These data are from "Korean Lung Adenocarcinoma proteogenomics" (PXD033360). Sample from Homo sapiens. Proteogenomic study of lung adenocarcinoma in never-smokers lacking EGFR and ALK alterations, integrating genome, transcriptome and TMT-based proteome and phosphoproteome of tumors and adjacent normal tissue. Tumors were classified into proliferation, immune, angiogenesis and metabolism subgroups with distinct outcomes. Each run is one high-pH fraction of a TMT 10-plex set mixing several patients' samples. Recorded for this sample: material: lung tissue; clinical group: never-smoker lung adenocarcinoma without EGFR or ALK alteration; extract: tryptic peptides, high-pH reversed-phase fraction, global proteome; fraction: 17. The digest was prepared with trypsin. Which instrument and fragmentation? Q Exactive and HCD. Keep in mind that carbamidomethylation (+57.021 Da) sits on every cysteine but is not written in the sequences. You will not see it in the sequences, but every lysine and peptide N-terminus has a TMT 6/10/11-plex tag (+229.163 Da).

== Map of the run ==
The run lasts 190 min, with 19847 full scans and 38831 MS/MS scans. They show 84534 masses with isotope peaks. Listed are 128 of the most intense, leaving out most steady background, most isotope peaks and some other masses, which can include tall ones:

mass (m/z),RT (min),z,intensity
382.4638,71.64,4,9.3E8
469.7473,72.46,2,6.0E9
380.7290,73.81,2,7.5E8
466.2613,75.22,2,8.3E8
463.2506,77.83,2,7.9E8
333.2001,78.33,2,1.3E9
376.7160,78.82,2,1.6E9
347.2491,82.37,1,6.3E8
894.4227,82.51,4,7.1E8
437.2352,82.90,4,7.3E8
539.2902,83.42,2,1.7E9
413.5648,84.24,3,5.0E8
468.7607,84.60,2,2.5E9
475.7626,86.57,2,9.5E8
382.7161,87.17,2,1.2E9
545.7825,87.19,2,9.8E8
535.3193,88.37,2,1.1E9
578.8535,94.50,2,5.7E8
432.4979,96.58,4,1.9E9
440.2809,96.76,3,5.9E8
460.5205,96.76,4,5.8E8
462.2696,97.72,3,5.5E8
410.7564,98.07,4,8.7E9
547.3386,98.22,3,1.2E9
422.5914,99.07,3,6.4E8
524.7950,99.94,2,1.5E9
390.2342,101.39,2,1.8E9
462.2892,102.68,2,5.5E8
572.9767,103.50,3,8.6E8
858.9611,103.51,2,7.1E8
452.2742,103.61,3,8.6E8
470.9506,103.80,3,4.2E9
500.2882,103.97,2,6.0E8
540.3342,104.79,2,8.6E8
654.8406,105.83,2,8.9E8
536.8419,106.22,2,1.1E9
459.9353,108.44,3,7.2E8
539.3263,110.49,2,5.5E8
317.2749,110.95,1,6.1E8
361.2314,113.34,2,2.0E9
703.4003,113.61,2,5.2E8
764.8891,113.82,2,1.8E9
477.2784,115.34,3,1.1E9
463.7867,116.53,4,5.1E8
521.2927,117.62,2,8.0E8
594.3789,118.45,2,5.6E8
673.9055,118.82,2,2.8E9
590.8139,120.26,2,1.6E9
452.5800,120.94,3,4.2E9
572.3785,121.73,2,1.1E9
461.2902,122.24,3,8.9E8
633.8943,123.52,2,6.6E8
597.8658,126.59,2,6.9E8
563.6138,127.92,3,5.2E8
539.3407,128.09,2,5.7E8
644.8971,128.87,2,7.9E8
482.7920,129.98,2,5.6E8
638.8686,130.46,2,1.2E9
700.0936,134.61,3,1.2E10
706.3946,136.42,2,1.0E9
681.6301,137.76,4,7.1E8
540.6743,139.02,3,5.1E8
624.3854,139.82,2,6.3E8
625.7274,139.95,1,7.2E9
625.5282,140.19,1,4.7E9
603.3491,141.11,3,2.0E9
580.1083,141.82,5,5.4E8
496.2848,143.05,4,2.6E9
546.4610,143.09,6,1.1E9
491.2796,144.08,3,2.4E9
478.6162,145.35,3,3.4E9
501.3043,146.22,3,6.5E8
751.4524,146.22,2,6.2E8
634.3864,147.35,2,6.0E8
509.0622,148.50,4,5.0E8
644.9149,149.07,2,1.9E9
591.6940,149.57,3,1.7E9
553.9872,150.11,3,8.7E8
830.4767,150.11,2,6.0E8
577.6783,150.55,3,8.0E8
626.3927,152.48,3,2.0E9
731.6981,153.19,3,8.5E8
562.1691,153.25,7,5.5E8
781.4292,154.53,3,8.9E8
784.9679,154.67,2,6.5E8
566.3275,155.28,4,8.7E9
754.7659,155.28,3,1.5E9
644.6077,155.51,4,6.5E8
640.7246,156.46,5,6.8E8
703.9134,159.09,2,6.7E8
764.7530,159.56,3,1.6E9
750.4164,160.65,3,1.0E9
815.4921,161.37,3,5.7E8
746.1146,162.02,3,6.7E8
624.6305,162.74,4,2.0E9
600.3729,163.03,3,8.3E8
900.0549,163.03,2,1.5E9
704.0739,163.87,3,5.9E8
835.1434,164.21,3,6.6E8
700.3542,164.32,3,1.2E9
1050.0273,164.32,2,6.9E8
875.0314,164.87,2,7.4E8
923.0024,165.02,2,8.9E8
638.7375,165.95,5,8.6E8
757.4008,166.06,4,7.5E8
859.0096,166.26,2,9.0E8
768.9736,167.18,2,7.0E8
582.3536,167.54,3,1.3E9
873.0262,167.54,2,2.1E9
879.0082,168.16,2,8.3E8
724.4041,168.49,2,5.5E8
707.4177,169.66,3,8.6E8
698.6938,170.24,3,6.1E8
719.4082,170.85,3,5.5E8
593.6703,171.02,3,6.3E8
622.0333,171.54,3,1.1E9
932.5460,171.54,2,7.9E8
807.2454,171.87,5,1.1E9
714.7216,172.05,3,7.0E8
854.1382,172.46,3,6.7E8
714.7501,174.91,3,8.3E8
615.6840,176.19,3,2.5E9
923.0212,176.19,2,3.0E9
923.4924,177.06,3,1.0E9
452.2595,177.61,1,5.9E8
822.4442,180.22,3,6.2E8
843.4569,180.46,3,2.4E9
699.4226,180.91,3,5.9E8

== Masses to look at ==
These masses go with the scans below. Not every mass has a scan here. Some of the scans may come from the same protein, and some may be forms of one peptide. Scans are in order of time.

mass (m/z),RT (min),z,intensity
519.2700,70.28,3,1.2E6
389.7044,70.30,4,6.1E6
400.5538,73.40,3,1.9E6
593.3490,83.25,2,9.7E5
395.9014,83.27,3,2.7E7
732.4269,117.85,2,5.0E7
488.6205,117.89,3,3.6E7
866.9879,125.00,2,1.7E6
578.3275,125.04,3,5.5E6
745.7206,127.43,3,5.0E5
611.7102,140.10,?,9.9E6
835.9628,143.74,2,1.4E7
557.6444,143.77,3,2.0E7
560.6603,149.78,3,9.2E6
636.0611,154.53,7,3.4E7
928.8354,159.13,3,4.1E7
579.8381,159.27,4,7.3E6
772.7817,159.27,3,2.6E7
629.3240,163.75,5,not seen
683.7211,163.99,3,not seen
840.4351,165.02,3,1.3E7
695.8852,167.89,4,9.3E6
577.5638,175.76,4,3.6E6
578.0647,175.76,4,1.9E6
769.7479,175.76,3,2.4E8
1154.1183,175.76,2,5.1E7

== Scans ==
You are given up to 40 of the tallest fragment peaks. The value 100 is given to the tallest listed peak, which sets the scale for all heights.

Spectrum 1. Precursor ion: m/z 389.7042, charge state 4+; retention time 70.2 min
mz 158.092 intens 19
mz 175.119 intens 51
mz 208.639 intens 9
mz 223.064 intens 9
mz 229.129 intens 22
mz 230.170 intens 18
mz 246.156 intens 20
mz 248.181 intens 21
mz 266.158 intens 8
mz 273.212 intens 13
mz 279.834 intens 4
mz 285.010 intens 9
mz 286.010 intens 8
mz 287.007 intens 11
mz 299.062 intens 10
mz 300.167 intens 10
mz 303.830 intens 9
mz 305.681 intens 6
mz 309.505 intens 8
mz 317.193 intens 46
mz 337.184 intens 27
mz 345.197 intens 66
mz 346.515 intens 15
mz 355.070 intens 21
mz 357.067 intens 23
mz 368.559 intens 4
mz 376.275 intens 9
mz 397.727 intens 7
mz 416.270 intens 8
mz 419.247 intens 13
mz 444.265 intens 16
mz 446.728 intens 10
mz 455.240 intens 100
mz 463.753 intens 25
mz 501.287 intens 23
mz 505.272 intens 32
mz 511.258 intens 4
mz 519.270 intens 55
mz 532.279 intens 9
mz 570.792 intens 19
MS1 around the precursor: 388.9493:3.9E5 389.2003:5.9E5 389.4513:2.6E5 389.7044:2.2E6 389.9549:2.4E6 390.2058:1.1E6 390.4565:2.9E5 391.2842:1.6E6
Top hit: DVGHRDQMAAAR (prob. 99%)
Source protein: Catenin alpha-1 (CTNNA1, P35221)
Marked peaks:
158.092	y1-NH3
175.119	y1
229.129	y2-NH3
230.170	whole tag
246.156	y2
300.167	y3-NH3
303.830	b6+++
317.193	y3
345.197	b1
346.515	b7+++
397.727	b5++
416.270	a2
444.265	b2
446.728	b6-NH3++
455.240	b6++
501.287	b3
519.270	y5

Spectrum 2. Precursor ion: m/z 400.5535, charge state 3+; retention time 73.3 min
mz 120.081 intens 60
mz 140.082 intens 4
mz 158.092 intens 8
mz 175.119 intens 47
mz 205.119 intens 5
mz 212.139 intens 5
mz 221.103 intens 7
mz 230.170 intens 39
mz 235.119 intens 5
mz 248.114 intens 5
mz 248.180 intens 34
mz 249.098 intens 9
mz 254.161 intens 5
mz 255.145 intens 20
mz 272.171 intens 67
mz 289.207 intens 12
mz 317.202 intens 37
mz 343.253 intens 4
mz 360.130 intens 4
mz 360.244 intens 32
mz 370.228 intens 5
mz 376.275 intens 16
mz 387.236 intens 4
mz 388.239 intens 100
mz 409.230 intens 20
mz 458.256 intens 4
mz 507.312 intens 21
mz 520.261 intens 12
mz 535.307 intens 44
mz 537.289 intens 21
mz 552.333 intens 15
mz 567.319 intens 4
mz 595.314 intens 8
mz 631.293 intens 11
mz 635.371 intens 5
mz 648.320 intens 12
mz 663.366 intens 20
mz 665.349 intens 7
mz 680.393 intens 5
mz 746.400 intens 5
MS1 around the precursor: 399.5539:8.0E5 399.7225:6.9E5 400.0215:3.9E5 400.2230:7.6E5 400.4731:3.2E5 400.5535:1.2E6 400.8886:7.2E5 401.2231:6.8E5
Top hit: SAFQQHPR (prob. 99%)
Source protein: Glucosamine-6-phosphate deaminase 1 (GNPDA1, P46926) (or a close relative)
Marked peaks:
120.081	imm F
158.092	y1-NH3
175.119	y1
205.119	y3++
230.170	whole tag
235.119	int(HP)
254.161	y2-H2O
255.145	y2-NH3
272.171	y2
289.207	a1
317.202	b1
360.244	a2
370.228	b2-H2O
388.239	b2
409.230	y3
507.312	a3
520.261	y4-NH3
535.307	b3
537.289	y4
635.371	a4
648.320	y5-NH3
663.366	b4
665.349	y5

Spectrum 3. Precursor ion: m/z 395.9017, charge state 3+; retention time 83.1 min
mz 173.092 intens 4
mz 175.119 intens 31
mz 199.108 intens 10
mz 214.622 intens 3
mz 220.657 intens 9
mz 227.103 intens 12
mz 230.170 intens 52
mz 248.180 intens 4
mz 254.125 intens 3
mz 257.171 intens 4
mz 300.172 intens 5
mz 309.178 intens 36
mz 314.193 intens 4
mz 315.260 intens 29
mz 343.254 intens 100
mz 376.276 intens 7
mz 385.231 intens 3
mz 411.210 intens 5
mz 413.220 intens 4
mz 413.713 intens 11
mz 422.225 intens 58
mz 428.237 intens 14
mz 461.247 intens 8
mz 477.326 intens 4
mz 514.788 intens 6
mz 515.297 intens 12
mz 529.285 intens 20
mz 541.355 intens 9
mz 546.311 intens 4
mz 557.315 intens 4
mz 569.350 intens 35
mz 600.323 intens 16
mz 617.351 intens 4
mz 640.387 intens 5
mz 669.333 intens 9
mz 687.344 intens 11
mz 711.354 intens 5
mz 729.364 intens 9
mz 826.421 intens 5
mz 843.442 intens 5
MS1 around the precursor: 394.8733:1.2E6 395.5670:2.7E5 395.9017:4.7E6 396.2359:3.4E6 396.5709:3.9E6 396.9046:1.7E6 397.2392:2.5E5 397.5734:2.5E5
Top hit: IPEATNRR (prob. 99%)
Source protein: Antithrombin-III (SERPINC1, P01008)
Marked peaks:
173.092	int(AT)
175.119	y1
199.108	int(PE-CO)
214.622	y3-NH3++
227.103	int(PE)
230.170	whole tag
300.172	y5-H2O++
309.178	y5++
314.193	y2-NH3
315.260	a1
343.254	b1
413.220	y7-H2O++
413.713	y7-NH3++
422.225	y7++
428.237	y3-NH3
529.285	y4-NH3
541.355	a3
546.311	y4
569.350	b3
600.323	y5-NH3
617.351	y5
640.387	b4
669.333	int(PEATNR)
729.364	y6-NH3
826.421	y7-NH3
843.442	y7

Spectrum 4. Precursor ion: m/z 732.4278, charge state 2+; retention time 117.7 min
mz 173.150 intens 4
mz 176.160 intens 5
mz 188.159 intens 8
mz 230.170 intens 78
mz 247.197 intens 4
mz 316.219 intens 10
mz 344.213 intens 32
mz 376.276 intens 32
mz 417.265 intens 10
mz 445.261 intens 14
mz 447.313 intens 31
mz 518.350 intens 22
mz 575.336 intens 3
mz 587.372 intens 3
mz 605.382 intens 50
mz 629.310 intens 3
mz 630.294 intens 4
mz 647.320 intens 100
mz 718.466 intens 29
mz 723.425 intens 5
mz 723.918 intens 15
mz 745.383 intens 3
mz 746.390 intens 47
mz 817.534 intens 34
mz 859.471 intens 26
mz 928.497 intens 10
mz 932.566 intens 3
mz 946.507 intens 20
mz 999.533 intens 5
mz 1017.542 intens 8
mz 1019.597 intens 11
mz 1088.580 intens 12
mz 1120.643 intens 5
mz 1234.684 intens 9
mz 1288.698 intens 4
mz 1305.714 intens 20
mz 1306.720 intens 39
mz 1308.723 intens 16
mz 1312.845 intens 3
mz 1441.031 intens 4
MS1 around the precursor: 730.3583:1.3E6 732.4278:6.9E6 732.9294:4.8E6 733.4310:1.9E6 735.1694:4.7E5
Top hit: NTSDVISAAK (prob. 99%)
Source protein: Catenin alpha-1 (CTNNA1, P35221)
Marked peaks:
230.170	whole tag
316.219	a1
344.213	b1
376.276	y1
417.265	a2
445.261	b2
447.313	y2
518.350	y3
587.372	y4-H2O
605.382	y4
629.310	b4-H2O
630.294	b4-NH3
647.320	b4
718.466	y5
723.425	precursor-H2O++
723.918	precursor-NH3++
746.390	b5
817.534	y6
859.471	b6
928.497	b7-H2O
932.566	y7
946.507	b7
999.533	b8-H2O
1017.542	b8
1019.597	y8
1088.580	b9
1120.643	y9

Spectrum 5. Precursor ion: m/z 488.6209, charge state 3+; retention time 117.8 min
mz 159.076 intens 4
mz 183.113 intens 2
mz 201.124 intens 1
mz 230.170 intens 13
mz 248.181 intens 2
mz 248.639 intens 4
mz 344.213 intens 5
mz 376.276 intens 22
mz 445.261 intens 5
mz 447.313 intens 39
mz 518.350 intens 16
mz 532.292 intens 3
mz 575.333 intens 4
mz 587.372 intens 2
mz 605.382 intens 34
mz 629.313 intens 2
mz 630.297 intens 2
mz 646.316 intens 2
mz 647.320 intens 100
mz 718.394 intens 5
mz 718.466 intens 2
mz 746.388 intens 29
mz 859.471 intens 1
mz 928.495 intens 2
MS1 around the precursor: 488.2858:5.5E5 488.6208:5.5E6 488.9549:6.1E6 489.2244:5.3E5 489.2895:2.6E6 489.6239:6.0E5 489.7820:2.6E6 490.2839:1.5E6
Same neutral mass as scan 4, at another charge and at about the same time. The peaks in common include scan 4's b4, b5, b6, y1, y2, y3, y4 and y5.
Top hit: NTSDVISAAK (prob. 99%)
Source protein: Catenin alpha-1 (CTNNA1, P35221)
Marked peaks:
159.076	int(SA)
183.113	int(IS-H2O)
201.124	int(IS)
230.170	whole tag
344.213	b1
376.276	y1
445.261	b2
447.313	y2
518.350	y3
532.292	b3
587.372	y4-H2O
605.382	y4
629.313	b4-H2O
630.297	b4-NH3
647.320	b4
718.394	a5
718.466	y5
746.388	b5
859.471	b6
928.495	b7-H2O

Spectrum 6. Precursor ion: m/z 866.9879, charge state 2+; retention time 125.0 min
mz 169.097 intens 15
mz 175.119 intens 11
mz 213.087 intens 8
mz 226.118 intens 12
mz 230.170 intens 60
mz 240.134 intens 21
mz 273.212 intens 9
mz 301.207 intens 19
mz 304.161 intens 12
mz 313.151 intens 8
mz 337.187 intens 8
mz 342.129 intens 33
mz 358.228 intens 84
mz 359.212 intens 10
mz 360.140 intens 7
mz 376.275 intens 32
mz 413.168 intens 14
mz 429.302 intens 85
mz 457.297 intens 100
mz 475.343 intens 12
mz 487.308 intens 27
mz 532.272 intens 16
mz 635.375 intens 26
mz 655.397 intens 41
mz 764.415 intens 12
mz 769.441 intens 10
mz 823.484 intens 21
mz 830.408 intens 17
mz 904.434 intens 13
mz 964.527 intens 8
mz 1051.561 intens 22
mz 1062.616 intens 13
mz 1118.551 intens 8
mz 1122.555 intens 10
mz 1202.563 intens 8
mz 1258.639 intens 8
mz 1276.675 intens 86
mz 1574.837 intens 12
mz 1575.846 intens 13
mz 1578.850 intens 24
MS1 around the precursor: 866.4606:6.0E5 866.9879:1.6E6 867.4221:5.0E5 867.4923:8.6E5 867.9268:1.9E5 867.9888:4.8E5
Top hit: AGVPQSVTECVK (prob. 99%)
Source protein: Poly(rC)-binding protein 1 (PCBP1, Q15365)
Marked peaks:
226.118	int(PQ)
230.170	whole tag
273.212	a1
301.207	b1
313.151	int(PQS)
358.228	b2
376.275	y1
429.302	a3
457.297	b3
475.343	y2
635.375	y3
764.415	y4
769.441	b6
964.527	y6
1051.561	y7
1258.639	b10
1276.675	y9

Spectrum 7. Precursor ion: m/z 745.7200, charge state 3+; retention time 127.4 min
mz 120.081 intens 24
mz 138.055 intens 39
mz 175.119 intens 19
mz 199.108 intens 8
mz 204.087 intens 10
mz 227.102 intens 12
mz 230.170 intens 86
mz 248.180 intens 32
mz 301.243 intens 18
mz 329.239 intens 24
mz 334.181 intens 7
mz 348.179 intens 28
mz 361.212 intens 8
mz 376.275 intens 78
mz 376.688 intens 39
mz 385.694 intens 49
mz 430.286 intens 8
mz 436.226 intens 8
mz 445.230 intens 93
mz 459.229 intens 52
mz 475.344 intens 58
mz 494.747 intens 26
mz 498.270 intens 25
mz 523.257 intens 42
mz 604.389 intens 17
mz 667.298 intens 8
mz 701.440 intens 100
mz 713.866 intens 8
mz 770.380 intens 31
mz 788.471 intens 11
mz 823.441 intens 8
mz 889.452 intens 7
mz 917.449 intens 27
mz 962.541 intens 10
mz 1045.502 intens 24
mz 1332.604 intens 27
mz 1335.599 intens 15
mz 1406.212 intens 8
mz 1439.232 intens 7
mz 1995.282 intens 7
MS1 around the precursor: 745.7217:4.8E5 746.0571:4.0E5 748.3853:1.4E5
Top hit: MHGGTGFAGIDSSSPEVK (prob. 99%)
Source protein: Poly(rC)-binding protein 1 (PCBP1, Q15365)
Marked peaks:
120.081	imm F
199.108	int(PE-CO)
227.102	int(PE)
230.170	whole tag
348.179	b5-H2O++
361.212	b1
376.275	y1
376.688	b6-H2O++
385.694	b6++
459.229	b7++
475.344	y2
494.747	b8++
498.270	b2
523.257	b9++
604.389	y3
701.440	y4
770.380	b6
788.471	y5
889.452	a7
917.449	b7
962.541	y7
1045.502	b9

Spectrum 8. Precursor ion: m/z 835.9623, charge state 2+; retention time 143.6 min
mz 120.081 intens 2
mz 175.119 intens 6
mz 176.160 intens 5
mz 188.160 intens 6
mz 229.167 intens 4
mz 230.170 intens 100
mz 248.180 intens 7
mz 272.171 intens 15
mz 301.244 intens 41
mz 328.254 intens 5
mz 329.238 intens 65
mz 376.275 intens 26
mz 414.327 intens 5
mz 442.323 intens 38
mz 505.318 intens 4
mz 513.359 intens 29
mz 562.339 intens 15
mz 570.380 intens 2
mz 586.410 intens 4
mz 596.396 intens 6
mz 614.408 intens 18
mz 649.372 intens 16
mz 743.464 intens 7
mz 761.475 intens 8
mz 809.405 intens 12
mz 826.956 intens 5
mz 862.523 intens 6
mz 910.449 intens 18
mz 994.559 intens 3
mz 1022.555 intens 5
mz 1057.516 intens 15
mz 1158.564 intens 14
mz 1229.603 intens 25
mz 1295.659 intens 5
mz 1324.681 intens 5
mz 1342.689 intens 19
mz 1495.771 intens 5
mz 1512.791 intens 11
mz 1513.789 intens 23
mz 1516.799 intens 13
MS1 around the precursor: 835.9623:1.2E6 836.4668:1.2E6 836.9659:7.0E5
Top hit: VIATFTCSGEK (prob. 99%)
Source protein: 4-trimethylaminobutyraldehyde dehydrogenase (ALDH9A1, P49189)
Marked peaks:
120.081	imm F
230.170	whole tag
301.244	a1
329.238	b1
376.275	y1
414.327	a2
442.323	b2
505.318	y2
513.359	b3
562.339	y3
586.410	a4
596.396	b4-H2O
614.408	b4
649.372	y4
743.464	b5-H2O
761.475	b5
809.405	y5
826.956	precursor-H2O++
862.523	b6
910.449	y6
994.559	a7
1022.555	b7
1057.516	y7
1158.564	y8
1229.603	y9
1295.659	b10
1324.681	y10-H2O
1342.689	y10

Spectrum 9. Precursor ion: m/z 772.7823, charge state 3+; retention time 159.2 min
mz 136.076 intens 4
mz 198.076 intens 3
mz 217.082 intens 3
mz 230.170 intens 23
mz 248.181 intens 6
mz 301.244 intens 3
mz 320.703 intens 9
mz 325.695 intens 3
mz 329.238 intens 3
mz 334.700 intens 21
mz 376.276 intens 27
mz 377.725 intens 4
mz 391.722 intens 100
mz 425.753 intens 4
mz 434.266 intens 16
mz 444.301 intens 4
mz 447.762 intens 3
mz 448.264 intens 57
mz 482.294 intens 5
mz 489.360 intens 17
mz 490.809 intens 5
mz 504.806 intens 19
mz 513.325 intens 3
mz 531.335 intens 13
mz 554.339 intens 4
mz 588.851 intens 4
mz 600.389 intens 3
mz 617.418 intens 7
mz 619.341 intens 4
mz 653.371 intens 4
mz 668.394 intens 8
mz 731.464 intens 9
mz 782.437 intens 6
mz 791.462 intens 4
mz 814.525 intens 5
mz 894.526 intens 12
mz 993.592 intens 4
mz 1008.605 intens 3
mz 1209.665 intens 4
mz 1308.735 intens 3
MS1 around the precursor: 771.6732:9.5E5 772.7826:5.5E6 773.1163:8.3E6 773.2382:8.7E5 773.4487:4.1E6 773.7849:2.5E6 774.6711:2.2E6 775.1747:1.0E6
Top hit: TLSHNLLVSEVYNQLK (prob. 99%)
Source protein: Cullin-4B (CUL4B, Q13620)
Marked peaks:
136.076	imm Y
217.082	int(SE)
230.170	whole tag
325.695	b4-H2O++
334.700	b4++
376.276	y1
391.722	b5++
444.301	b2
447.762	y5++
448.264	b6++
489.360	y2
504.806	b7++
513.325	b3-H2O
531.335	b3
554.339	b8++
588.851	b9-H2O++
600.389	y3-NH3
617.418	y3
653.371	b10-H2O++
668.394	b4
731.464	y4
782.437	b5
894.526	y5
993.592	y6
1008.605	b7
1209.665	y8
1308.735	y9

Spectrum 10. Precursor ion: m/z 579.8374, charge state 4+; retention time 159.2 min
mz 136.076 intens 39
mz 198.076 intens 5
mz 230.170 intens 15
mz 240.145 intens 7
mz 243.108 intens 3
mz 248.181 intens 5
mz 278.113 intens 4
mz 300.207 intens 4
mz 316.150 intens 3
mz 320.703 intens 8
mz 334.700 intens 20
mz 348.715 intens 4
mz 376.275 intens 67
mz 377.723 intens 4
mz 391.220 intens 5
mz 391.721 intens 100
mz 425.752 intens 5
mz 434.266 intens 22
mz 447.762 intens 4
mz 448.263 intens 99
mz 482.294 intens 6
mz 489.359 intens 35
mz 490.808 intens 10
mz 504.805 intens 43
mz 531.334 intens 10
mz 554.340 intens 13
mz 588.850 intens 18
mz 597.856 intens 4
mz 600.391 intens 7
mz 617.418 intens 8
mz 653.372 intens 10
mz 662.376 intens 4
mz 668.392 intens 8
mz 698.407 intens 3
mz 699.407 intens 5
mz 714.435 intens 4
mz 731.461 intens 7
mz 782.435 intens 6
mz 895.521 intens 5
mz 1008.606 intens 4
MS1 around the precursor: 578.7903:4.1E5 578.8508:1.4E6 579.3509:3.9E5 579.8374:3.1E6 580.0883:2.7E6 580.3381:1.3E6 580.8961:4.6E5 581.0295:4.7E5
The same neutral mass as scan 9, at another charge and at about the same time. Recurring here: that scan's b7, b7++, b8++, y1, y2, y3, y4 and y5++.
Top hit: TLSHNLLVSEVYNQLK (prob. 99%)
Source protein: Cullin-4B (CUL4B, Q13620)
Marked peaks:
136.076	imm Y
230.170	whole tag
243.108	int(NQ)
278.113	int(YN)
316.150	int(VSE)
334.700	b4++
376.275	y1
391.721	b5++
447.762	y5++
448.263	b6++
489.359	y2
504.805	b7++
531.334	b3
554.340	b8++
588.850	b9-H2O++
597.856	b9++
600.391	y3-NH3
617.418	y3
653.372	b10-H2O++
662.376	b10++
668.392	b4
714.435	y4-NH3
731.461	y4
782.435	b5
895.521	b6
1008.606	b7

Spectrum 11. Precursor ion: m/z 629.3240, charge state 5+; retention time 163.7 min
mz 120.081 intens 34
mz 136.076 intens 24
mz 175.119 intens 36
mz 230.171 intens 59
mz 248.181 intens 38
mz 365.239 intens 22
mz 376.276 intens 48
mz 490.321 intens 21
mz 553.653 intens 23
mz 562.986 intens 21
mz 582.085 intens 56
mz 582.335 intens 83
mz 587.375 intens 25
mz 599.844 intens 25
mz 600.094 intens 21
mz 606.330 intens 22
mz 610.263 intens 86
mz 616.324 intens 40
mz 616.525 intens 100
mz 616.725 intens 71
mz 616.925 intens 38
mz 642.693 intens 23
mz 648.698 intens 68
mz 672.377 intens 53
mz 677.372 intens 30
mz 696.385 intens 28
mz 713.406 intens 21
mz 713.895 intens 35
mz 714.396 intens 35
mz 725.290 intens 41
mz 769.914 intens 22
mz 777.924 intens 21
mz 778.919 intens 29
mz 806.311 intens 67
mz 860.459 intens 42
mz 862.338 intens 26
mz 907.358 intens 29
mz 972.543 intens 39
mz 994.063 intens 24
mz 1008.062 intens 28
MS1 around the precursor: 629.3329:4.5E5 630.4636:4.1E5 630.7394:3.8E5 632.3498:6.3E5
Top hit: FRPSLEERLESIISGAALM(+15.99)ADSSCTR selected as M+1 (prob. 60%)
Source protein: Catenin alpha-1 (CTNNA1, P35221) (or a close relative), if the peptide is right
Marked peaks:
120.081	imm F
175.119	y1
230.171	whole tag
562.986	b12+++
610.263	y5
616.324	precursor-CH4SO^5
616.525	precursor-CH4SO^5 isotope
616.725	precursor-CH4SO^5 2nd isotope
616.925	precursor-CH4SO^5 3rd isotope
648.698	b15+++
672.377	b16+++
725.290	y6
778.919	b11-NH3++
972.543	b15++
1008.062	b16++

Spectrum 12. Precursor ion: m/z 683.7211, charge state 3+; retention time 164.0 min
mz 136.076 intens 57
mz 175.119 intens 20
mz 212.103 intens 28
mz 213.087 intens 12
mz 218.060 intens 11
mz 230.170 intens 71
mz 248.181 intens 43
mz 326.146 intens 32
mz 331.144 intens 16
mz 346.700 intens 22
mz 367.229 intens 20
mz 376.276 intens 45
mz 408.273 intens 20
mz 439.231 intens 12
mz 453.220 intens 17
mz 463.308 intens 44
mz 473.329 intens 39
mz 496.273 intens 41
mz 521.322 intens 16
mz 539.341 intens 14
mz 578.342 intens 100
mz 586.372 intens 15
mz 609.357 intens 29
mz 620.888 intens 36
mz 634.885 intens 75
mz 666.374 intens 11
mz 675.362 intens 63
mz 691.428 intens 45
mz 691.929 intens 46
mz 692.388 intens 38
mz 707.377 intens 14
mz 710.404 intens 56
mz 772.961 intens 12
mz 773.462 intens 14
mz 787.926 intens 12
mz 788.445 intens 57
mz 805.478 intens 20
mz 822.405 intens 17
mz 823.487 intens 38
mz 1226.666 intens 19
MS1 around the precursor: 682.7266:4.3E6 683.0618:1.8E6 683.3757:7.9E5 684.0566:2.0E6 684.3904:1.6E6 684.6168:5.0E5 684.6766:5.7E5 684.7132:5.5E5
Top hit: HELTIPNNLIGCIIGR (prob. 99%)
Source protein: Poly(rC)-binding protein 1 (PCBP1, Q15365)
Marked peaks:
175.119	y1
230.170	whole tag
326.146	int(PNN)
331.144	int(IGC)
346.700	b4-H2O++
367.229	b1
439.231	int(IPNN)
496.273	b2
609.357	b3
675.362	y6
692.388	b4-H2O
710.404	b4
788.445	y7
805.478	b5-H2O
823.487	b5
1226.666	y11

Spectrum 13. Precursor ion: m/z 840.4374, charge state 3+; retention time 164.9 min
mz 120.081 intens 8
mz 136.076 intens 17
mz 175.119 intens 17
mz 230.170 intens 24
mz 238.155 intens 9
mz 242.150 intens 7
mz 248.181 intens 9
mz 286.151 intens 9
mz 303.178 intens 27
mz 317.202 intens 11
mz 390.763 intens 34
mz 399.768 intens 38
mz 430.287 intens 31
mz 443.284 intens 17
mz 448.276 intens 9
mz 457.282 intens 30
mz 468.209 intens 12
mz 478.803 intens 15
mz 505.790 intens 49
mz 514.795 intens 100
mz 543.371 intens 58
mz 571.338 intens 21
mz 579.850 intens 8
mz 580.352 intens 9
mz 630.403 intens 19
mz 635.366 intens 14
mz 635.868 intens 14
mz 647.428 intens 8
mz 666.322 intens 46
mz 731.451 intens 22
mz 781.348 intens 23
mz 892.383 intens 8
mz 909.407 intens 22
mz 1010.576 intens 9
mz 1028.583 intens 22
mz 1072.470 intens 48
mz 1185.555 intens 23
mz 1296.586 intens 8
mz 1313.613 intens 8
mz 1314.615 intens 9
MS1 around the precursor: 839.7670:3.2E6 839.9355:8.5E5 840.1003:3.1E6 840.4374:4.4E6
Top hit: SLLSM(+15.99)LSDLQIYQDSFEQR selected as M+1 (prob. 90%)
Source protein: Cullin-4B (CUL4B, Q13620)
Marked peaks:
120.081	imm F
136.076	imm Y
175.119	y1
230.170	whole tag
242.150	int(LQ)
286.151	y2-NH3
303.178	y2
317.202	b1
430.287	b2
543.371	b3
630.403	b4
666.322	y5
781.348	y6
892.383	y7-NH3
909.407	y7
1028.583	b8-CH4SO
1072.470	y8
1185.555	y9
1296.586	y10-NH3
1313.613	y10
1314.615	y10 isotope

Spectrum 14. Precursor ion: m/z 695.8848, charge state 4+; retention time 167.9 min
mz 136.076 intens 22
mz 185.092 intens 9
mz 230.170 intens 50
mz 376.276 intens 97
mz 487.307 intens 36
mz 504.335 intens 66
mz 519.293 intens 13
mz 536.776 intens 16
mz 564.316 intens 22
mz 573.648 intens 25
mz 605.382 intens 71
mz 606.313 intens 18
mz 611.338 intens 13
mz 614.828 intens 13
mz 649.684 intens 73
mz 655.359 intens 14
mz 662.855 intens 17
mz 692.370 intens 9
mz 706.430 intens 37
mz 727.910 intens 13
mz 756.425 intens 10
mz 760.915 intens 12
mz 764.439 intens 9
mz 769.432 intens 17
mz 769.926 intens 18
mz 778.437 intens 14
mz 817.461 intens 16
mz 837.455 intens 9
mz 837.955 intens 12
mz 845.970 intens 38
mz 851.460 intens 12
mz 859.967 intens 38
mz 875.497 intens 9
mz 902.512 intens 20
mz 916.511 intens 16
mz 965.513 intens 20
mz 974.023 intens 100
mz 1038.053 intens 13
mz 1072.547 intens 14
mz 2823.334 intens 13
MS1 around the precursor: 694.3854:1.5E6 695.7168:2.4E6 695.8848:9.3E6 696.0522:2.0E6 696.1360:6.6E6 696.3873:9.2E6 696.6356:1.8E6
Top hit: RLEEEADRLITYLDQTTQK (prob. 99%)
Source protein: Cullin-4B (CUL4B, Q13620)
Marked peaks:
136.076	imm Y
230.170	whole tag
376.276	y1
487.307	y2-NH3
504.335	y2
519.293	b11+++
536.776	b7++
573.648	b12+++
605.382	y3
606.313	b8-NH3++
611.338	b13+++
614.828	b8++
649.684	b14+++
662.855	b9-NH3++
692.370	b15+++
706.430	y4
727.910	b10++
769.432	b11-H2O++
769.926	b11-NH3++
778.437	b11++
817.461	y5-NH3
851.460	b12-NH3++
859.967	b12++
916.511	b13++
965.513	b14-NH3++
974.023	b14++
1038.053	b15++
1072.547	b7

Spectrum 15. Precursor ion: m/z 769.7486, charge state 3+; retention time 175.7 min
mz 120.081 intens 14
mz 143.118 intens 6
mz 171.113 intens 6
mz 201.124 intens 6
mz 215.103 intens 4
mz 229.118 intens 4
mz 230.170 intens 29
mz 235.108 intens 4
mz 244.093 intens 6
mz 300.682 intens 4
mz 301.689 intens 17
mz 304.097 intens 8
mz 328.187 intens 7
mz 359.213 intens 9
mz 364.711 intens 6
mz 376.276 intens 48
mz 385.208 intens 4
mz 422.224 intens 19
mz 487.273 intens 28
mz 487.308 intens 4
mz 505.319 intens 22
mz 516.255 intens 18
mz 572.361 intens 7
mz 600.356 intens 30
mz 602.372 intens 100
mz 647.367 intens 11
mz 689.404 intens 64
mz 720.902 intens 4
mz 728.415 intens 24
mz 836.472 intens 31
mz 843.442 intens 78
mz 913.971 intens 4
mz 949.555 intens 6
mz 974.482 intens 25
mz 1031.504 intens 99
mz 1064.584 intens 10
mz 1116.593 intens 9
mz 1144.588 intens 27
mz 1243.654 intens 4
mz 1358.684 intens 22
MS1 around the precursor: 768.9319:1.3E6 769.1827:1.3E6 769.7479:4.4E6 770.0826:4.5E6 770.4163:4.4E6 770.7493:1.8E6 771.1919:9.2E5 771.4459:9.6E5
Top hit: EQLQDMGLVDLFSPEK (prob. 99%)
Source protein: Antithrombin-III (SERPINC1, P01008)
Marked peaks:
120.081	imm F
143.118	int(GL-CO)
171.113	int(GL)
201.124	int(DL-CO)
215.103	int(VD)
229.118	int(DL)
230.170	whole tag
235.108	int(FS)
244.093	int(QD)
301.689	y3++
304.097	int(DMG)
328.187	int(LVD)
359.213	b1
376.276	y1
385.208	int(GLVD)
487.273	b2
487.308	y2-H2O
505.319	y2
572.361	a3
600.356	b3
602.372	y3
689.404	y4
728.415	b4
836.472	y5
843.442	b5
949.555	y6
974.482	b6
1031.504	b7
1064.584	y7
1116.593	a8
1144.588	b8
1243.654	b9
1358.684	b10

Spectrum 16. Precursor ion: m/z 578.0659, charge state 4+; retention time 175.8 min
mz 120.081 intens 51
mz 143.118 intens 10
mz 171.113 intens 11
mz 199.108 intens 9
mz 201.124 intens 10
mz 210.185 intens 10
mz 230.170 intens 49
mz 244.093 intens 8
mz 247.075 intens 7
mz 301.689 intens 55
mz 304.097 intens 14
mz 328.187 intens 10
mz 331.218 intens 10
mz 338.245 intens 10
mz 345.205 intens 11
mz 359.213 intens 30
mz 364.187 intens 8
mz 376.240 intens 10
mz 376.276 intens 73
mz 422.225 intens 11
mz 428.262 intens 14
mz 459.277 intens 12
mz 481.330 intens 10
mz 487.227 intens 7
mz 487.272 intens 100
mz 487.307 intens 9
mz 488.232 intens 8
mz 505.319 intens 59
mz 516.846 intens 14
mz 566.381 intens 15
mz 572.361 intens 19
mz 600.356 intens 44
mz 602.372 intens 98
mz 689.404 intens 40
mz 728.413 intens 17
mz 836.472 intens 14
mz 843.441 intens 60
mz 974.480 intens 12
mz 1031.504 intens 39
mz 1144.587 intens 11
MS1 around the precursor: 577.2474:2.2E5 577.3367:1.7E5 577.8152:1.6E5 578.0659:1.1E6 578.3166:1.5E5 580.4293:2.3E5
Top hit: EQLQDMGLVDLFSPEK selected as M+2 (prob. 99%)
Source protein: Antithrombin-III (SERPINC1, P01008)
Marked peaks:
120.081	imm F
143.118	int(GL-CO)
171.113	int(GL)
230.170	whole tag
244.093	int(QD)
247.075	int(DM)
301.689	y3++
304.097	int(DMG)
328.187	int(LVD)
331.218	a1
345.205	y4++
359.213	b1
376.276	y1
459.277	a2
487.272	b2
487.307	y2-H2O
505.319	y2
572.361	a3
600.356	b3
602.372	y3
689.404	y4
728.413	b4
836.472	y5
843.441	b5
974.480	b6
1031.504	b7
1144.587	b8

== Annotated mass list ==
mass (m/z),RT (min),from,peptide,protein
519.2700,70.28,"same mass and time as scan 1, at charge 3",DVGHRDQMAAAR,CTNNA1
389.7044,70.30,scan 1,DVGHRDQMAAAR,CTNNA1
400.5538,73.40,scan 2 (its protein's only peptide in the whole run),SAFQQHPR,GNPDA1 (or a close relative) (rests on one peptide)
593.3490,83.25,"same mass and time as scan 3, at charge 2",IPEATNRR,SERPINC1
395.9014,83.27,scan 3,IPEATNRR,SERPINC1
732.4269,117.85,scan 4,NTSDVISAAK,CTNNA1
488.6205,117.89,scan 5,NTSDVISAAK,CTNNA1
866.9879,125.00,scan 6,AGVPQSVTECVK,PCBP1
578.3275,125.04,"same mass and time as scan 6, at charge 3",AGVPQSVTECVK,PCBP1
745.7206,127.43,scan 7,MHGGTGFAGIDSSSPEVK,PCBP1
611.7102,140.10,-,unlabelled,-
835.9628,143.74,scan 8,VIATFTCSGEK,ALDH9A1
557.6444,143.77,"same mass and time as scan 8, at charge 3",VIATFTCSGEK,ALDH9A1
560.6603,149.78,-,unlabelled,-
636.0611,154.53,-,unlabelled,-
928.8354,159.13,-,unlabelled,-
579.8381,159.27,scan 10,TLSHNLLVSEVYNQLK,CUL4B
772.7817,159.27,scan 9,TLSHNLLVSEVYNQLK,CUL4B
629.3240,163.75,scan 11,FRPSLEERLESIISGAALM(+15.99)ADSSCTR selected as M+1 (uncertain),"CTNNA1 (or a close relative), if the peptide is right"
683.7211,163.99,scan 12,HELTIPNNLIGCIIGR,PCBP1
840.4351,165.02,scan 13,SLLSM(+15.99)LSDLQIYQDSFEQR selected as M+1,CUL4B
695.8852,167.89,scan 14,RLEEEADRLITYLDQTTQK,CUL4B
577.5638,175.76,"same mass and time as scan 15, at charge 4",EQLQDMGLVDLFSPEK,SERPINC1
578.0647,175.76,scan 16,EQLQDMGLVDLFSPEK selected as M+2,SERPINC1
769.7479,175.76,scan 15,EQLQDMGLVDLFSPEK,SERPINC1
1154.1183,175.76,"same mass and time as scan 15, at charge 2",EQLQDMGLVDLFSPEK,SERPINC1

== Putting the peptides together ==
- Scans 1, 4 and 5: 2 peptides of Catenin alpha-1 (CTNNA1, P35221). These scans cover residues 200-211 and 738-747 of its 906 residues. Scan 11 may belong here too.
- Scans 3, 15 and 16: 2 peptides of Antithrombin-III (SERPINC1, P01008). These scans cover residues 72-79 and 365-380 of its 464 residues.
- Scans 6, 7 and 12: 3 peptides of Poly(rC)-binding protein 1 (PCBP1, Q15365). These scans cover residues 149-160, 251-268 and 282-297 of its 356 residues.
- Scans 9, 10, 13 and 14: 3 peptides of Cullin-4B (CUL4B, Q13620). These scans cover residues 370-388, 420-438 and 863-878 of its 913 residues.